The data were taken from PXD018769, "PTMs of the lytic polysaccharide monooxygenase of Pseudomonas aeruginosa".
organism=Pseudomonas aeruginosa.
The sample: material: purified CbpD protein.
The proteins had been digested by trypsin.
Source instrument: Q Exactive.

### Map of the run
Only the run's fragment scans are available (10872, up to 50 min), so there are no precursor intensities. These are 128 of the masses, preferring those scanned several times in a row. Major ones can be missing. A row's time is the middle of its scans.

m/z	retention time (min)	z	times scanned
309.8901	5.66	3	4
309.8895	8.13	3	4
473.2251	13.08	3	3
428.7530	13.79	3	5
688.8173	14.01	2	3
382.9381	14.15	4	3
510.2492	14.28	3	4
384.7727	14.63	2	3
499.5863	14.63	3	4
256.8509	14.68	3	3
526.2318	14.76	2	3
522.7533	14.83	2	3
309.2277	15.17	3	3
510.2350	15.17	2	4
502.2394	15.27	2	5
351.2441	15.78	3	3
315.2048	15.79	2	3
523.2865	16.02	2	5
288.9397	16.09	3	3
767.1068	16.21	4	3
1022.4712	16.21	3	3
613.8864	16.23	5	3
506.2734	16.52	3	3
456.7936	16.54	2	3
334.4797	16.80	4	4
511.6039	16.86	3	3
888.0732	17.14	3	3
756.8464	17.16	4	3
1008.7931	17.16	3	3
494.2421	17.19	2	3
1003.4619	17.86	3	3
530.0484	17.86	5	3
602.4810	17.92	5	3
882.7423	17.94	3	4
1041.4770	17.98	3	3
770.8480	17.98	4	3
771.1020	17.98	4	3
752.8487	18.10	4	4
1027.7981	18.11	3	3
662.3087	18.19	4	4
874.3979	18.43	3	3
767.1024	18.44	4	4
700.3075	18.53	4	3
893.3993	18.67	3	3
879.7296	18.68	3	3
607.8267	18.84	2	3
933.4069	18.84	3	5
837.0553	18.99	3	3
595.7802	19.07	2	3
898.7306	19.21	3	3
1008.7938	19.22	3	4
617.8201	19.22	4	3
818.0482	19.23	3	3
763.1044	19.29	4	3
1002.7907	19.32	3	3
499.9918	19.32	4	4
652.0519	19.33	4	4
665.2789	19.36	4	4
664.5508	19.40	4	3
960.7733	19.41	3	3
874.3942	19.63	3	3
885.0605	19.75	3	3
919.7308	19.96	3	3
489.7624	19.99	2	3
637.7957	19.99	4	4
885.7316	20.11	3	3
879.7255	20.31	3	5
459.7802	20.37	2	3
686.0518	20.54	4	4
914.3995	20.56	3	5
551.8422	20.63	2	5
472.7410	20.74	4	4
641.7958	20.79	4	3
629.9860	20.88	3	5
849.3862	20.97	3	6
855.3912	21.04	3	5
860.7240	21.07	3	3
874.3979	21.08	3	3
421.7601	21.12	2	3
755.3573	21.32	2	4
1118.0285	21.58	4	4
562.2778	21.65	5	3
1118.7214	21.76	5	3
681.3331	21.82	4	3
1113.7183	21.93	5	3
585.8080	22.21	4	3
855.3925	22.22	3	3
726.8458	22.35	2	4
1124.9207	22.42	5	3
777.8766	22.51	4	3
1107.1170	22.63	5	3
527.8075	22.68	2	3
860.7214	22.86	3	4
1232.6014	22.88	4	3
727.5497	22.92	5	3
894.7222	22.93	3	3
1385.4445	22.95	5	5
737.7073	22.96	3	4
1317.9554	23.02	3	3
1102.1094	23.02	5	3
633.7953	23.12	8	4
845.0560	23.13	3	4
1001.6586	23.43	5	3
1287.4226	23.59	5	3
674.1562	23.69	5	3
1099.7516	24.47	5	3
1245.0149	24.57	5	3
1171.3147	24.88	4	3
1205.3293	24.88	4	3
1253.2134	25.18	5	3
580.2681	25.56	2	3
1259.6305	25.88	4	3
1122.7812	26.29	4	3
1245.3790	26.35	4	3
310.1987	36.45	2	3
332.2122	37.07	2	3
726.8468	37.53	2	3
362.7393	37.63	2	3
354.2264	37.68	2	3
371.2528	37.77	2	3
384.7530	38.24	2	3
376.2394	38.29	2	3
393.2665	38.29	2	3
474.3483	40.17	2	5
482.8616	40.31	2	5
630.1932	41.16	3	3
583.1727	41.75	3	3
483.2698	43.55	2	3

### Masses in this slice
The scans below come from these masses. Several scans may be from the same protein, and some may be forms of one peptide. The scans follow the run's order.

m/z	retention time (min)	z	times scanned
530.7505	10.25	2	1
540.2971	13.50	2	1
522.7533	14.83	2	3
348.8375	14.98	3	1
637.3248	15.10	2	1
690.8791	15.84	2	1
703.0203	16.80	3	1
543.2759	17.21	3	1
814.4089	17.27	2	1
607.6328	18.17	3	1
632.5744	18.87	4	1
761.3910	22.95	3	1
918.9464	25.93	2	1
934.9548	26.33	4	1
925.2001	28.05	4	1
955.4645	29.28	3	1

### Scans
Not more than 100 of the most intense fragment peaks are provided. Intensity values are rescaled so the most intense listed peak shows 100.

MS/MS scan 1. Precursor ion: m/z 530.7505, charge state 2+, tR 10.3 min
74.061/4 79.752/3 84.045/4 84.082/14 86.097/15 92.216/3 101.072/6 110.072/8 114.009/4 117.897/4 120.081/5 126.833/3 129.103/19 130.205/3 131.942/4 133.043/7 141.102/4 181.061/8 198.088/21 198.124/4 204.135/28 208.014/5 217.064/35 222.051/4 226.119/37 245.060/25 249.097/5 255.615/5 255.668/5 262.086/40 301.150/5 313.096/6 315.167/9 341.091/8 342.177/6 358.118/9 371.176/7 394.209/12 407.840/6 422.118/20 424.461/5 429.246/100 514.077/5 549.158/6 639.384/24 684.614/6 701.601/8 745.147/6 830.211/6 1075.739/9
Hits:
#1 M(ox)NC(cam)PLPQGK [firm, 98%]
Annotated peaks:
204.135 → y2
429.246 → y4
639.384 → y6
262.086 → b2
422.118 → b3
129.103 → y1-H2O
315.167 → y3-NH3
198.088 → b2-CH4SO
245.060 → b2-NH3
358.118 → b3-CH4SO
198.124 → internal-PQ-CO
226.119 → internal-PQ
371.176 → internal-C(cam)PL
84.045 → immonium Q-NH3
84.082 → immonium K-NH3
86.097 → immonium L/I
101.072 → immonium Q
133.043 → immonium C(cam)

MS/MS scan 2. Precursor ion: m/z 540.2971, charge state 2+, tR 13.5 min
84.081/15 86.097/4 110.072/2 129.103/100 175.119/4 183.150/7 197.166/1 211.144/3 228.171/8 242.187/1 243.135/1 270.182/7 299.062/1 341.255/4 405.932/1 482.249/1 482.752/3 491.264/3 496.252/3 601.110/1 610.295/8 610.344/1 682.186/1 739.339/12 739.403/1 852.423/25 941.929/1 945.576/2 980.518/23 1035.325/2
Hits:
#1 VKLENGTYR [firm, 99%]
Annotated peaks:
175.119 → y1
496.252 → y4
610.295 → y5
739.339 → y6
852.423 → y7
980.518 → y8
228.171 → b2
341.255 → b3
482.249 → y8-NH3^2
211.144 → b2-NH3
84.081 → immonium K-NH3
86.097 → immonium L/I

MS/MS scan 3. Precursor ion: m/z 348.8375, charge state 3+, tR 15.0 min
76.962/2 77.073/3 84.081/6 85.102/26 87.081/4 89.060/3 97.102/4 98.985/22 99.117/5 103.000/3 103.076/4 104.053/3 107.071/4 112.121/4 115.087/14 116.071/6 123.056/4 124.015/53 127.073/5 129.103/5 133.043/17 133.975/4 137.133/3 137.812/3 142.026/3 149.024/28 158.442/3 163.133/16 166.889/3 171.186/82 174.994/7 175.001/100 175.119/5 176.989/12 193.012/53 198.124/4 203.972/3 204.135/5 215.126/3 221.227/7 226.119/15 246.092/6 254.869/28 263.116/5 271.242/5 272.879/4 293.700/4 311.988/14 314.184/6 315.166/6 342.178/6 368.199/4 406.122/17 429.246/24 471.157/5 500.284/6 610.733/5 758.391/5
Against scan 1, this peptide measures about 16.00 Da lighter. Shared peaks include that scan's y2 and y4. Moved by the same mass: that scan's b2 to 246.092, b3 to 406.122.
Hits:
#1 MNC(cam)PLPQGK [good, 90%]
Annotated peaks:
204.135 → y2
429.246 → y4
215.126 → y4^2
246.092 → b2
406.122 → b3
129.103 → y1-H2O
314.184 → y3-H2O
315.166 → y3-NH3
84.081 → immonium K-NH3
104.053 → immonium M
133.043 → immonium C(cam)

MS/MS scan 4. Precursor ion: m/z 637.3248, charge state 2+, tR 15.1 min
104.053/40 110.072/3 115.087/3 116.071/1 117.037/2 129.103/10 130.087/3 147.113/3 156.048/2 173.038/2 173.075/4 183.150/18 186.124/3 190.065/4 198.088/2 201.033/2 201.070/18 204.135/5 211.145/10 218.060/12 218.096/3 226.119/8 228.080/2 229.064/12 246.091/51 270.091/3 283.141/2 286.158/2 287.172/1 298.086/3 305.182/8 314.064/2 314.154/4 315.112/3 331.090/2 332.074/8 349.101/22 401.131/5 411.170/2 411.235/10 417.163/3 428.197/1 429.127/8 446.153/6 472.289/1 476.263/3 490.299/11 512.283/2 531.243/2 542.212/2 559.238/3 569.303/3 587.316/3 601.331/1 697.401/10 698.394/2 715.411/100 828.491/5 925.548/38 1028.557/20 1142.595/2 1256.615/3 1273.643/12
Hits:
#1 MNCPLPQGKTGK [firm, 99%]
Annotated peaks:
147.113 → y1
204.135 → y2
305.182 → y3
490.299 → y5
715.411 → y7
828.491 → y8
925.548 → y9
1028.557 → y10
1142.595 → y11
246.091 → b2
349.101 → b3
446.153 → b4
559.238 → b5
129.103 → y1-H2O
130.087 → y1-NH3
186.124 → y2-H2O
287.172 → y3-H2O
472.289 → y5-H2O
601.331 → y6-NH3
697.401 → y7-H2O
228.080 → b2-H2O
229.064 → b2-NH3
331.090 → b3-H2O
332.074 → b3-NH3
429.127 → b4-NH3
542.212 → b5-NH3
218.096 → a2
531.243 → a5
1273.643 → p
173.075 → internal-CP-CO
183.150 → internal-PL-CO
190.065 → internal-NC-CO
201.070 → internal-CP
211.145 → internal-PL
218.060 → internal-NC
226.119 → internal-PQ
283.141 → internal-PQG
314.154 → internal-CPL
315.112 → internal-NCP
411.235 → internal-PQGK
428.197 → internal-NCPL
512.283 → internal-PQGKT
569.303 → internal-PQGKTG
104.053 → immonium M

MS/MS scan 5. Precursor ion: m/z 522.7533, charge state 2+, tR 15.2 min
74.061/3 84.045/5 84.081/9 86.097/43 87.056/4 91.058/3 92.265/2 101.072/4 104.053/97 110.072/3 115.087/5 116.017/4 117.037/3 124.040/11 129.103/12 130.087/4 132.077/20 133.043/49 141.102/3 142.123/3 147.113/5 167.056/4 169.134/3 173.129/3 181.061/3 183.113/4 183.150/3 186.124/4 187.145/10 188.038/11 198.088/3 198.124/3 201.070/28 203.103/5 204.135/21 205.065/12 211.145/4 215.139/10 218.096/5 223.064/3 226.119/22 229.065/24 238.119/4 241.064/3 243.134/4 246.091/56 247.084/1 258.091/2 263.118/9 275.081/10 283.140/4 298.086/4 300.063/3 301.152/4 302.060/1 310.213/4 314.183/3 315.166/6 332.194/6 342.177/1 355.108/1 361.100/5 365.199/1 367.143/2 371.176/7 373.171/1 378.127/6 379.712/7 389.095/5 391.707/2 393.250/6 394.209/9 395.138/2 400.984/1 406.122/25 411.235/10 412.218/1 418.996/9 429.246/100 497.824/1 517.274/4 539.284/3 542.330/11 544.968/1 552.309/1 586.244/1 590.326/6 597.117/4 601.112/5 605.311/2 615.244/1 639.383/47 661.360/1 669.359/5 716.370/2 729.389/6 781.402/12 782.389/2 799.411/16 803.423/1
The same neutral mass as scan 3, at another charge and at about the same time. The peaks in common include scan 3's b2, b3, y2 and y4.
Hits:
#1 MNC(cam)PLPQGK [firm, 99%]
Annotated peaks:
147.113 → y1
204.135 → y2
332.194 → y3
429.246 → y4
542.330 → y5
639.383 → y6
799.411 → y7
246.091 → b2
406.122 → b3
129.103 → y1-H2O
130.087 → y1-NH3
186.124 → y2-H2O
314.183 → y3-H2O
315.166 → y3-NH3
411.235 → y4-H2O
412.218 → y4-NH3
782.389 → y7-NH3
229.065 → b2-NH3
389.095 → b3-NH3
218.096 → a2
378.127 → a3
183.150 → internal-PL-CO
198.124 → internal-PQ-CO
211.145 → internal-PL
226.119 → internal-PQ
247.084 → internal-NC(cam)-CO
258.091 → internal-C(cam)P
275.081 → internal-NC(cam)
283.140 → internal-PQG
371.176 → internal-C(cam)PL
84.045 → immonium Q-NH3
84.081 → immonium K-NH3
86.097 → immonium L/I
87.056 → immonium N
101.072 → immonium Q
104.053 → immonium M
133.043 → immonium C(cam)

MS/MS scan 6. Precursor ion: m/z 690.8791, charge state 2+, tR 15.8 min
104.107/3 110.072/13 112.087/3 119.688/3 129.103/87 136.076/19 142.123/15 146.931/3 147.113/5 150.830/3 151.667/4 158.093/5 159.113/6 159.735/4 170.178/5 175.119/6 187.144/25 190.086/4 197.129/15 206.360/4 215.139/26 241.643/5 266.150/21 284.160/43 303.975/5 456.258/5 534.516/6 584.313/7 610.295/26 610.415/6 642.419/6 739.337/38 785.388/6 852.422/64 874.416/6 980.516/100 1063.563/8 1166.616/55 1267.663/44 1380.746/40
Relative to scan 2, the neutral mass is about 301.16 Da heavier. Shared peaks include that scan's y1, y5, y6, y7 and y8. Shifted by that mass: that scan's b3 to 642.419 (b6 here).
Hits:
#1 ITSVKLENGTYR [firm, 99%]
Annotated peaks:
175.119 → y1
610.295 → y5
739.337 → y6
852.422 → y7
980.516 → y8
1166.616 → y10
1267.663 → y11
215.139 → b2
642.419 → b6
158.093 → y1-NH3
197.129 → b2-H2O
284.160 → b3-H2O
187.144 → a2
1380.746 → p
112.087 → immonium R-NH3
136.076 → immonium Y

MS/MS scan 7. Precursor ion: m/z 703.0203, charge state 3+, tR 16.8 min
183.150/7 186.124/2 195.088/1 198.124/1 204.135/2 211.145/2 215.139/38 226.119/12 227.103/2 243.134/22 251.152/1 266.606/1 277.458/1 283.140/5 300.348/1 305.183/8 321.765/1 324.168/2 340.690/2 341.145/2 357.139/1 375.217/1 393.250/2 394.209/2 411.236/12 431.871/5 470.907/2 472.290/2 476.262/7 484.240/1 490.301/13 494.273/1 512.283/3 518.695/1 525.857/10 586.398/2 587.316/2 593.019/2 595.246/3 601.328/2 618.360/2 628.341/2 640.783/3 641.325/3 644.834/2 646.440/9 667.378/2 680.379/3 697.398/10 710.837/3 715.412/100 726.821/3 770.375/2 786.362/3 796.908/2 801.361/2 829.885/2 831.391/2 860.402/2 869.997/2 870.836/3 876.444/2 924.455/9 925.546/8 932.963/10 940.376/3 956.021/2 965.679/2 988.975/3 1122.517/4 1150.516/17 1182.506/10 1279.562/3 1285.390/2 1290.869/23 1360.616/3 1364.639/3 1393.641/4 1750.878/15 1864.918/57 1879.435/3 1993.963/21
Compared with scan 4, the neutral mass is about 833.40 Da heavier. Shared peaks include scan 4's y2, y3, y5, y7 and y9. Shifted by that mass: that scan's b3 to 1182.506 (b10 here), b4 to 1279.562 (b11 here).
Hits:
#1 LENGTYRMNCPLPQGKTGK [firm, 99%]
Annotated peaks:
204.135 → y2
305.183 → y3
490.301 → y5
618.360 → y6
715.412 → y7
925.546 → y9
796.908 → y14^2
1750.878 → y16
1864.918 → y17
932.963 → y17^2
1993.963 → y18
243.134 → b2
1182.506 → b10
1279.562 → b11
186.124 → y2-H2O
472.290 → y5-H2O
601.328 → y6-NH3
697.398 → y7-H2O
924.455 → y17-NH3^2
988.975 → y18-NH3^2
215.139 → a2
183.150 → internal-PL-CO
198.124 → internal-PQ-CO
211.145 → internal-PL
226.119 → internal-PQ
283.140 → internal-PQG
411.236 → internal-PQGK
512.283 → internal-PQGKT

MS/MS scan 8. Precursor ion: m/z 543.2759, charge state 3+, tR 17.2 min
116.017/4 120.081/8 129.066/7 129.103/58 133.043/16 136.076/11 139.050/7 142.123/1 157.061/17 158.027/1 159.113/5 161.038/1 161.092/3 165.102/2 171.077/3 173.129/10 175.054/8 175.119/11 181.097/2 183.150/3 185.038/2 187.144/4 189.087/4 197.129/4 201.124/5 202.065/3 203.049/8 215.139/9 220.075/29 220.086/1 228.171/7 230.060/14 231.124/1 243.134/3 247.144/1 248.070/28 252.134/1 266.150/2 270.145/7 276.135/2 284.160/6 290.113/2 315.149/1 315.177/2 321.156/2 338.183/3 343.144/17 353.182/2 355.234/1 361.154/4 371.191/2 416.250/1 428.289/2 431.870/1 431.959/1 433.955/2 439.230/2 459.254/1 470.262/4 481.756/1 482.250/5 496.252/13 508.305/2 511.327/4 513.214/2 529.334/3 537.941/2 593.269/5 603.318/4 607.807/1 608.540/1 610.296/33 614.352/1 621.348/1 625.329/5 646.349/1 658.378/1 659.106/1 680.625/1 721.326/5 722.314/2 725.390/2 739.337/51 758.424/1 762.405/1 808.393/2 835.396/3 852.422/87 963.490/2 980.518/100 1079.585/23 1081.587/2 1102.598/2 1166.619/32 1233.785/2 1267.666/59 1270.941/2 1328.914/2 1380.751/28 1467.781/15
Compared with scan 6, this peptide measures about 247.06 Da heavier. Recurring here: scan 6's y1, y5, y6, y7, y8, y10 and y11.
Hits:
#1 C(cam)SITSVKLENGTYR [firm, 99%]
Annotated peaks:
175.119 → y1
338.183 → y2
439.230 → y3
496.252 → y4
610.296 → y5
739.337 → y6
852.422 → y7
980.518 → y8
1079.585 → y9
1166.619 → y10
1267.666 → y11
1380.751 → y12
1467.781 → y13
248.070 → b2
361.154 → b3
321.156 → y2-NH3
593.269 → y5-NH3
721.326 → y6-H2O
722.314 → y6-NH3
835.396 → y7-NH3
963.490 → y8-NH3
481.756 → y8-H2O^2
482.250 → y8-NH3^2
625.329 → y11-H2O^2
725.390 → y13-H2O^2
230.060 → b2-H2O
343.144 → b3-H2O
133.043 → a1
220.075 → a2
161.092 → internal-TS-CO
171.077 → internal-TS-H2O
173.129 → internal-SI-CO
187.144 → internal-IT-CO
189.087 → internal-TS
197.129 → internal-IT-H2O
201.124 → internal-SI
215.139 → internal-IT
228.171 → internal-VK
243.134 → internal-LE
416.250 → internal-TSVK
428.289 → internal-SVKL
136.076 → immonium Y

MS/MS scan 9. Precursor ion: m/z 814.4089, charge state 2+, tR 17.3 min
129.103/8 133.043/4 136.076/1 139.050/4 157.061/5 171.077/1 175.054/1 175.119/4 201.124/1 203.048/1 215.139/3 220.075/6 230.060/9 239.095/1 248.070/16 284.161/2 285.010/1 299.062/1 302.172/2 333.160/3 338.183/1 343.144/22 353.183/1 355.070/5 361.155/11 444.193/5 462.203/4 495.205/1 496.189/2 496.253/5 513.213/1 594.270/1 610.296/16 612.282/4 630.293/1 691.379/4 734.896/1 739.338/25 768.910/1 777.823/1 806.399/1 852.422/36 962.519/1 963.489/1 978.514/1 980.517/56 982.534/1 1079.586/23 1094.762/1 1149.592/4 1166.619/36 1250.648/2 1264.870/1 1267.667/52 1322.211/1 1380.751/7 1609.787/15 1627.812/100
Same neutral mass as scan 8, at another charge and at about the same time. Recurring here: that scan's y5, y6, y7, y8, y9, y10, y11 and y12.
Hits:
#1 C(cam)SITSVKLENGTYR [firm, 99%]
Annotated peaks:
175.119 → y1
338.183 → y2
496.253 → y4
610.296 → y5
739.338 → y6
852.422 → y7
980.517 → y8
1079.586 → y9
1166.619 → y10
1267.667 → y11
1380.751 → y12
248.070 → b2
361.155 → b3
462.203 → b4
963.489 → y8-NH3
1149.592 → y10-NH3
1250.648 → y11-NH3
230.060 → b2-H2O
343.144 → b3-H2O
444.193 → b4-H2O
630.293 → b6-H2O
133.043 → a1
220.075 → a2
333.160 → a3
1627.812 → p
201.124 → internal-SI
215.139 → internal-IT
284.161 → internal-SIT-H2O
302.172 → internal-SIT
136.076 → immonium Y

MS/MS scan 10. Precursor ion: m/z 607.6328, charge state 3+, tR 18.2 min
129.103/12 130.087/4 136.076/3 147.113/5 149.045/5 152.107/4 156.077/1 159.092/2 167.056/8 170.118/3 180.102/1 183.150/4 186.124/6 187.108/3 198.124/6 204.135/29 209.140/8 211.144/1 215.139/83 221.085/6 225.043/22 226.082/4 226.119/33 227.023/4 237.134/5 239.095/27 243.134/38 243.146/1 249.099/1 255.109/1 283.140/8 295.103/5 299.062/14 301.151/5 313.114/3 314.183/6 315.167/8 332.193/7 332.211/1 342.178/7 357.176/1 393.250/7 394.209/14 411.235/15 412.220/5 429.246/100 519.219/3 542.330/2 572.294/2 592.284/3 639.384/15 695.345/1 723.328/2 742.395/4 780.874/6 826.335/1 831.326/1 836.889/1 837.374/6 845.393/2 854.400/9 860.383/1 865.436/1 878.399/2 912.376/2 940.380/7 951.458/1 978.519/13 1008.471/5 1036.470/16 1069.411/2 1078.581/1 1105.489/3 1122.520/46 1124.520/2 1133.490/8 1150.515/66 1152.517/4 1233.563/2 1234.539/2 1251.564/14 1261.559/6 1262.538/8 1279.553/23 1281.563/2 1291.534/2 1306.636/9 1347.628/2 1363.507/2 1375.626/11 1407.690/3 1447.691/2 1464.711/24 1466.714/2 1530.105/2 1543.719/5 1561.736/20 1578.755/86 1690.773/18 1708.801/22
Compared with scan 7, the neutral mass is about 286.16 Da lighter. Shared peaks include that scan's b2, b11 and y2. Shifted by that mass: scan 7's y6 to 332.193 (y3 here), y7 to 429.246 (y4 here), y9 to 639.384 (y6 here), y16 to 1464.711 (y13 here), y17 to 1578.755 (y14 here).
Hits:
#1 LENGTYRMNCPLPQGK [firm, 99%]
Annotated peaks:
147.113 → y1
204.135 → y2
332.193 → y3
429.246 → y4
542.330 → y5
639.384 → y6
742.395 → y7
572.294 → y10^2
1306.636 → y11
1407.690 → y12
1464.711 → y13
1578.755 → y14
854.400 → y15^2
243.134 → b2
357.176 → b3
1279.553 → b11
129.103 → y1-H2O
130.087 → y1-NH3
186.124 → y2-H2O
187.108 → y2-NH3
314.183 → y3-H2O
315.167 → y3-NH3
411.235 → y4-H2O
412.220 → y4-NH3
695.345 → y12-H2O^2
1447.691 → y13-NH3
1561.736 → y14-NH3
780.874 → y14-H2O^2
1690.773 → y15-NH3
845.393 → y15-H2O^2
1262.538 → b11-NH3
1375.626 → b12-NH3
215.139 → a2
1251.564 → a11
183.150 → internal-PL-CO
198.124 → internal-PQ-CO
211.144 → internal-PL
226.119 → internal-PQ
283.140 → internal-PQG
136.076 → immonium Y

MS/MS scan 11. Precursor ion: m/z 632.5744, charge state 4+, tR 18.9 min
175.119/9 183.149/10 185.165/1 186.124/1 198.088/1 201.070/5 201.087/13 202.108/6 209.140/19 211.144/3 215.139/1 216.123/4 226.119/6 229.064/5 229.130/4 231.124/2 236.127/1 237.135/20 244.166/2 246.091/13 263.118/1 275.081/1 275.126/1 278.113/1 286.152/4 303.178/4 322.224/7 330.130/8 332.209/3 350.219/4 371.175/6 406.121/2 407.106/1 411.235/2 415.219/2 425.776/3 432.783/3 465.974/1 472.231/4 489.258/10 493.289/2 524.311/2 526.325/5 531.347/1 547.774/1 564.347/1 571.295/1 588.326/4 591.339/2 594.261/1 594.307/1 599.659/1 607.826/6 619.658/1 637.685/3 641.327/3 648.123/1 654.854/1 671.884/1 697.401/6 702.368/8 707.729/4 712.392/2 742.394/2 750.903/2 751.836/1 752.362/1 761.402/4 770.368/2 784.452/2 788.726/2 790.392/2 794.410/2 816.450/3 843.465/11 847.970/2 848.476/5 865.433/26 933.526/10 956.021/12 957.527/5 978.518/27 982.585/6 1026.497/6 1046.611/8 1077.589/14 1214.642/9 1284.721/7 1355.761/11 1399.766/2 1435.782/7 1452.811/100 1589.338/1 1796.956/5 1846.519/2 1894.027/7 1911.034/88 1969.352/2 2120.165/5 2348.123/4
Hits:
#1 MNC(cam)PLPQGKTGKHVIYNVWQR at M+1 [fair, 70%]
#2 MN(deam)C(cam)PLPQGKTGKHVIYNVWQR [speculative, 15%]
Annotated peaks for the first candidate:
175.119 → y1
303.178 → y2
489.258 → y3
588.326 → y4
702.368 → y5
865.433 → y6
978.518 → y7
1077.589 → y8
1214.642 → y9
607.826 → y9^2
1399.766 → y11
750.903 → y12^2
843.465 → y14^2
1911.034 → y16
956.021 → y16^2
637.685 → y16^3
707.729 → y18^3
246.091 → b2
406.121 → b3
286.152 → y2-NH3
472.231 → y3-NH3
571.295 → y4-NH3
742.394 → y12-NH3^2
1796.956 → y15-NH3
1894.027 → y16-NH3
229.064 → b2-NH3
183.149 → internal-PL-CO
186.124 → internal-GK
209.140 → internal-HV-CO
211.144 → internal-PL
226.119 → internal-PQ
237.135 → internal-HV
275.081 → internal-NC(cam)
278.113 → internal-YN
350.219 → internal-HVI
371.175 → internal-C(cam)PL
411.235 → internal-PQGK

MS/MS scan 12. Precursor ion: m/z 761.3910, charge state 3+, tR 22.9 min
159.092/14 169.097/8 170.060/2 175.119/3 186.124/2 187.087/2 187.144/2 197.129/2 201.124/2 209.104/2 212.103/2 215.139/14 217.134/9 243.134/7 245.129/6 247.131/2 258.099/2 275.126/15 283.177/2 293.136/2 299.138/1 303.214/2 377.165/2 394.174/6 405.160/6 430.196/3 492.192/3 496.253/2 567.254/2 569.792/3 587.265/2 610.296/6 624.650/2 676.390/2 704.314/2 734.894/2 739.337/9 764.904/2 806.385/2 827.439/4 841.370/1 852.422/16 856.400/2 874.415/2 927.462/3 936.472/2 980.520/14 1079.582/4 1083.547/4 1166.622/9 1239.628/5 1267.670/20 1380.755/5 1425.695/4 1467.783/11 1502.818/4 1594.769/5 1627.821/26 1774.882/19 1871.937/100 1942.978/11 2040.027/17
Against scan 8, this peptide measures about 654.35 Da heavier. Recurring here: that scan's y6, y7, y8, y9, y10, y11, y12 and y13.
Hits:
#1 LEPAPFC(cam)SITSVKLENGTYR [firm, 99%]
Annotated peaks:
175.119 → y1
496.253 → y4
610.296 → y5
739.337 → y6
852.422 → y7
980.520 → y8
1079.582 → y9
1166.622 → y10
1267.670 → y11
1380.755 → y12
1467.783 → y13
1627.821 → y14
1774.882 → y15
1871.937 → y16
936.472 → y16^2
1942.978 → y17
2040.027 → y18
243.134 → b2
927.462 → y16-H2O^2
215.139 → a2
169.097 → internal-PA
201.124 → internal-SI
217.134 → internal-PF-CO
245.129 → internal-PF
405.160 → internal-PFC(cam)
492.192 → internal-PFC(cam)S

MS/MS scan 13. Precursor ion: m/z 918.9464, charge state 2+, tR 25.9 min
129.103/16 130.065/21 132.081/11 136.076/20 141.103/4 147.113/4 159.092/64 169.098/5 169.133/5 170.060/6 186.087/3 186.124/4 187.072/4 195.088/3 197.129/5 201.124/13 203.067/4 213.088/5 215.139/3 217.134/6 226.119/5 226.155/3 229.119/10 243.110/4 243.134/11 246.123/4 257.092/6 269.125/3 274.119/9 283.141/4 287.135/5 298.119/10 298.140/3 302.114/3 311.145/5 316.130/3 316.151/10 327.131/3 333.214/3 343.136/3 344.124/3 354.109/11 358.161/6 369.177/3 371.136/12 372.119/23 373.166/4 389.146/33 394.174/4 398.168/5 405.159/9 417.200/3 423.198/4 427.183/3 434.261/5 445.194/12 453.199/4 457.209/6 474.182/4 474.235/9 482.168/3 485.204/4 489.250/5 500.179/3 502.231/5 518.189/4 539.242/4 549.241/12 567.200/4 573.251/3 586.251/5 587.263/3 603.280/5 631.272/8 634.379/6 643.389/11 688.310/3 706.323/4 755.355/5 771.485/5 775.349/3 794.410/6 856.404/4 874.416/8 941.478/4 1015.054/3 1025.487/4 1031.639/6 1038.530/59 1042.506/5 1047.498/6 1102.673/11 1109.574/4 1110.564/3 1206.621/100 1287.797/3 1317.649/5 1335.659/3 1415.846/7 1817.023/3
Hits:
#1 WSDLEPAPFC(cam)SITSVK [firm, 99%]
Annotated peaks:
147.113 → y1
333.214 → y3
434.261 → y4
634.379 → y6
794.410 → y7
941.478 → y8
1038.530 → y9
1109.574 → y10
1206.621 → y11
1335.659 → y12
274.119 → b2
389.146 → b3
502.231 → b4
631.272 → b5
129.103 → y1-H2O
1317.649 → y12-H2O
371.136 → b3-H2O
246.123 → a2
474.235 → a4
603.280 → a5
141.103 → internal-PA-CO
169.098 → internal-PA
197.129 → internal-IT-H2O
201.124 → internal-SI
203.067 → internal-SD
215.139 → internal-IT
229.119 → internal-DL
243.134 → internal-LE
298.140 → internal-EPA
316.151 → internal-SDL
358.161 → internal-DLE
405.159 → internal-PFC(cam)
445.194 → internal-SDLE
573.251 → internal-PAPFC(cam)
706.323 → internal-PFC(cam)SIT
159.092 → immonium W

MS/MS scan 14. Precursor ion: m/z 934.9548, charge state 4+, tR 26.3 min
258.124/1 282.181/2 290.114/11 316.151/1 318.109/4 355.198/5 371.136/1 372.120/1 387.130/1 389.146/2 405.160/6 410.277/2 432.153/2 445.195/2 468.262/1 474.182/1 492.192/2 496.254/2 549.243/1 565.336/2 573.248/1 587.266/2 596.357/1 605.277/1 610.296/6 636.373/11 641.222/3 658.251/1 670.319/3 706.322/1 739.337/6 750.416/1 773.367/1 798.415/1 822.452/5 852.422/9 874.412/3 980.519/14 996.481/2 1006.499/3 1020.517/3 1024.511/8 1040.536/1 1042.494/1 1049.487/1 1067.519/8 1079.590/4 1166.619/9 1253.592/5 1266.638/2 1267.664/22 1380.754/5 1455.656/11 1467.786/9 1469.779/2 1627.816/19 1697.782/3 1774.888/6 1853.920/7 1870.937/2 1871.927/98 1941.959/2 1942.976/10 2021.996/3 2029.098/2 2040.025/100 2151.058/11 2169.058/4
Compared with scan 12, the neutral mass is about 1454.64 Da heavier. The peaks in common include that scan's y11, y12, y13, y14, y15, y16, y17 and y18. Moved by the same mass: scan 12's b2 to 1697.782 (b15 here).
Hits:
#1 D(-h2o)GYNPEKPLAWSDLEPAPFC(cam)SITSVKLENGTYR [good, 85%]
Annotated peaks:
496.254 → y4
610.296 → y5
739.337 → y6
852.422 → y7
980.519 → y8
1079.590 → y9
1166.619 → y10
1267.664 → y11
1380.754 → y12
1467.786 → y13
1627.816 → y14
1774.888 → y15
1871.927 → y16
1942.976 → y17
2040.025 → y18
1020.517 → y18^2
2169.058 → y19
318.109 → b3
432.153 → b4
658.251 → b6
996.481 → b9
1067.519 → b10
1253.592 → b11
1455.656 → b13
1697.782 → b15
1853.920 → y16-H2O
2151.058 → y19-H2O
641.222 → b6-NH3
290.114 → a3
258.124 → internal-AW
282.181 → internal-PLA
316.151 → internal-SDL
355.198 → internal-PEK
371.136 → internal-WSD-H2O
389.146 → internal-WSD
405.160 → internal-PFC(cam)
410.277 → internal-KPLA
445.195 → internal-SDLE
468.262 → internal-PLAW
492.192 → internal-PFC(cam)S
565.336 → internal-PEKPL
573.248 → internal-PAPFC(cam)
605.277 → internal-PFC(cam)SI
636.373 → internal-PEKPLA
670.319 → internal-PLAWSD
706.322 → internal-PFC(cam)SIT

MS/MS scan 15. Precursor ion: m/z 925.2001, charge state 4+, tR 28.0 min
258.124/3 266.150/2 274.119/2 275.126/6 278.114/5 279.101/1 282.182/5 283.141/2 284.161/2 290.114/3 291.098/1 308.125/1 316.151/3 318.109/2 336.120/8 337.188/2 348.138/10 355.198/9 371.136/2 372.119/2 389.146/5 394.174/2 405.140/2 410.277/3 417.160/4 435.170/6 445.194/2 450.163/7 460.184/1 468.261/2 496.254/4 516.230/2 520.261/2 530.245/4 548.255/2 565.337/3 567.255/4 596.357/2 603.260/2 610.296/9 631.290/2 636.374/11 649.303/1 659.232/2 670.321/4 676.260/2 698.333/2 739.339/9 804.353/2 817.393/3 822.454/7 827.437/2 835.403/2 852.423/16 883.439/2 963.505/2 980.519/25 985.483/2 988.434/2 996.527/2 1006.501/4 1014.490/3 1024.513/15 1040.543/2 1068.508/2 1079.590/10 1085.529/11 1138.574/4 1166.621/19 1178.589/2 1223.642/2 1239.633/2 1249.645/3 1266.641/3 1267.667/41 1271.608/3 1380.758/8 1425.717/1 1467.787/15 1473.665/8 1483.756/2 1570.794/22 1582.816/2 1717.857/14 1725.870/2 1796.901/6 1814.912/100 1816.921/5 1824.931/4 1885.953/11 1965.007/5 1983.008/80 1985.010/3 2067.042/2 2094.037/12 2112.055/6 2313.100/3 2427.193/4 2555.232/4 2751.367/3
Against scan 14, the neutral mass is about 39.02 Da lighter. The peaks in common include scan 14's y6, y7, y8, y9, y10, y11, y12 and y13.
Hits:
#1 DGYNPEKPLAWSDLEPAPFCSITSVKLENGTYR [firm, 99%]
Annotated peaks:
496.254 → y4
610.296 → y5
739.339 → y6
852.423 → y7
980.519 → y8
1079.590 → y9
1166.621 → y10
1267.667 → y11
1380.758 → y12
1467.787 → y13
1570.794 → y14
1717.857 → y15
1814.912 → y16
1885.953 → y17
1983.008 → y18
2112.055 → y19
2427.193 → y22
336.120 → b3
450.163 → b4
676.260 → b6
804.353 → b7
1014.490 → b9
1085.529 → b10
1271.608 → b11
1473.665 → b13
835.403 → y7-NH3
1796.901 → y16-H2O
1965.007 → y18-H2O
2094.037 → y19-H2O
318.109 → b3-H2O
659.232 → b6-NH3
1068.508 → b10-NH3
308.125 → a3
258.124 → internal-AW
266.150 → internal-PAP
274.119 → internal-WS
278.114 → internal-YN
282.182 → internal-PLA
316.151 → internal-SDL
337.188 → internal-PEK-H2O
348.138 → internal-PFC
355.198 → internal-PEK
371.136 → internal-WSD-H2O
389.146 → internal-WSD
410.277 → internal-KPLA
435.170 → internal-PFCS
445.194 → internal-SDLE
460.184 → internal-AWSD
468.261 → internal-PLAW
516.230 → internal-PAPFC
548.255 → internal-PFCSI
565.337 → internal-PEKPL
603.260 → internal-PAPFCS
636.374 → internal-PEKPLA
649.303 → internal-PFCSIT
670.321 → internal-PLAWSD

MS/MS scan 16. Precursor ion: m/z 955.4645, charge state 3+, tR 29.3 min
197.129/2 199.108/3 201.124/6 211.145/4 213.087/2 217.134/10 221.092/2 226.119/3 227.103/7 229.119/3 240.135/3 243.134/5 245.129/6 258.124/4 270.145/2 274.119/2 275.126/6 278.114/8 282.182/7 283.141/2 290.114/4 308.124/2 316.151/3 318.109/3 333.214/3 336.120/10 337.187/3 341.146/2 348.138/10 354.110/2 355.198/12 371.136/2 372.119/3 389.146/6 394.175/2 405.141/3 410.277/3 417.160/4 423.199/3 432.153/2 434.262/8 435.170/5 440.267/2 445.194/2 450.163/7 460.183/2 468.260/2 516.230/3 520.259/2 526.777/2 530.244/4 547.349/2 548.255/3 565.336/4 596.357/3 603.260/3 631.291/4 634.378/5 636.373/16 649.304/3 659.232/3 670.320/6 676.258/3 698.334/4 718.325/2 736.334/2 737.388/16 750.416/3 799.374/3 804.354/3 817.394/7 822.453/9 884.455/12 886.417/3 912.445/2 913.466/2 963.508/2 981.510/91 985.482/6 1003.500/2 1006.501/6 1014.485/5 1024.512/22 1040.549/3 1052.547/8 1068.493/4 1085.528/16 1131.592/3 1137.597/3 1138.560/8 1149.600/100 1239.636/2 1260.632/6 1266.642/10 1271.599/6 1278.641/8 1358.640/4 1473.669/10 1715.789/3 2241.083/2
Relative to scan 15, this peptide measures about 833.40 Da lighter. Shared peaks include scan 15's b3, b4, b6, b7, b9, b10, b11 and b13. Moved by the same mass: scan 15's y10 to 333.214 (y3 here), y11 to 434.262 (y4 here), y12 to 547.349 (y5 here), y13 to 634.378 (y6 here), y14 to 737.388 (y7 here).
Hits:
#1 DGYNPEKPLAWSDLEPAPFCSITSVK [firm, 99%]
Annotated peaks:
333.214 → y3
434.262 → y4
547.349 → y5
634.378 → y6
737.388 → y7
884.455 → y8
981.510 → y9
1052.547 → y10
526.777 → y10^2
1149.600 → y11
1278.641 → y12
336.120 → b3
450.163 → b4
676.258 → b6
804.354 → b7
1014.485 → b9
1085.528 → b10
1271.599 → b11
1358.640 → b12
1473.669 → b13
1715.789 → b15
1131.592 → y11-H2O
1260.632 → y12-H2O
318.109 → b3-H2O
432.153 → b4-H2O
659.232 → b6-NH3
1068.493 → b10-NH3
308.124 → a3
199.108 → internal-PE-CO
201.124 → internal-SI
211.145 → internal-PL
217.134 → internal-PF-CO
221.092 → internal-GY
227.103 → internal-PE
229.119 → internal-DL
243.134 → internal-LE
245.129 → internal-PF
258.124 → internal-AW
274.119 → internal-WS
278.114 → internal-YN
282.182 → internal-PLA
316.151 → internal-SDL
337.187 → internal-PEK-H2O
341.146 → internal-NPE
348.138 → internal-PFC
355.198 → internal-PEK
371.136 → internal-WSD-H2O
389.146 → internal-WSD
410.277 → internal-KPLA
435.170 → internal-PFCS
445.194 → internal-SDLE
460.183 → internal-AWSD
468.260 → internal-PLAW
516.230 → internal-PAPFC
548.255 → internal-PFCSI
565.336 → internal-PEKPL
603.260 → internal-PAPFCS
636.373 → internal-PEKPLA
649.304 → internal-PFCSIT
670.320 → internal-PLAWSD

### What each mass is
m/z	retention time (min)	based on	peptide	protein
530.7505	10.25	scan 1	M(ox)NC(cam)PLPQGK	cbpD (or a close relative)
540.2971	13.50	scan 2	VKLENGTYR	cbpD (or a close relative)
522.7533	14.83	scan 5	MNC(cam)PLPQGK	cbpD (or a close relative)
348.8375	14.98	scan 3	MNC(cam)PLPQGK	cbpD (or a close relative)
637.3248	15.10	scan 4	MNCPLPQGKTGK	cbpD (or a close relative)
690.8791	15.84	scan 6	ITSVKLENGTYR	cbpD (or a close relative)
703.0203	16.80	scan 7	LENGTYRMNCPLPQGKTGK	cbpD (or a close relative)
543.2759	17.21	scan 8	C(cam)SITSVKLENGTYR	cbpD (or a close relative)
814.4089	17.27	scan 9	C(cam)SITSVKLENGTYR	cbpD (or a close relative)
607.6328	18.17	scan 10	LENGTYRMNCPLPQGK	cbpD (or a close relative)
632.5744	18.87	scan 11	MNC(cam)PLPQGKTGKHVIYNVWQR at M+1 (uncertain)	cbpD (or a close relative)
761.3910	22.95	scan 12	LEPAPFC(cam)SITSVKLENGTYR	cbpD (or a close relative)
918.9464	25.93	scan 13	WSDLEPAPFC(cam)SITSVK	cbpD (or a close relative)
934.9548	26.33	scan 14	D(-h2o)GYNPEKPLAWSDLEPAPFC(cam)SITSVKLENGTYR	cbpD (or a close relative)
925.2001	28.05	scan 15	DGYNPEKPLAWSDLEPAPFCSITSVKLENGTYR	cbpD (or a close relative)
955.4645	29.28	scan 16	DGYNPEKPLAWSDLEPAPFCSITSVK	cbpD (or a close relative)

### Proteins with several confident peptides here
- Scans 1, 2, 3, 4, 5, 6, 7, 8, 9, 10, 11, 12, 13, 14, 15 and 16: 12 peptides of Chitin-binding protein CbpD (cbpD, Q9I589). These scans cover residues 141-194 of its 389 residues. Each could also come from a close relative.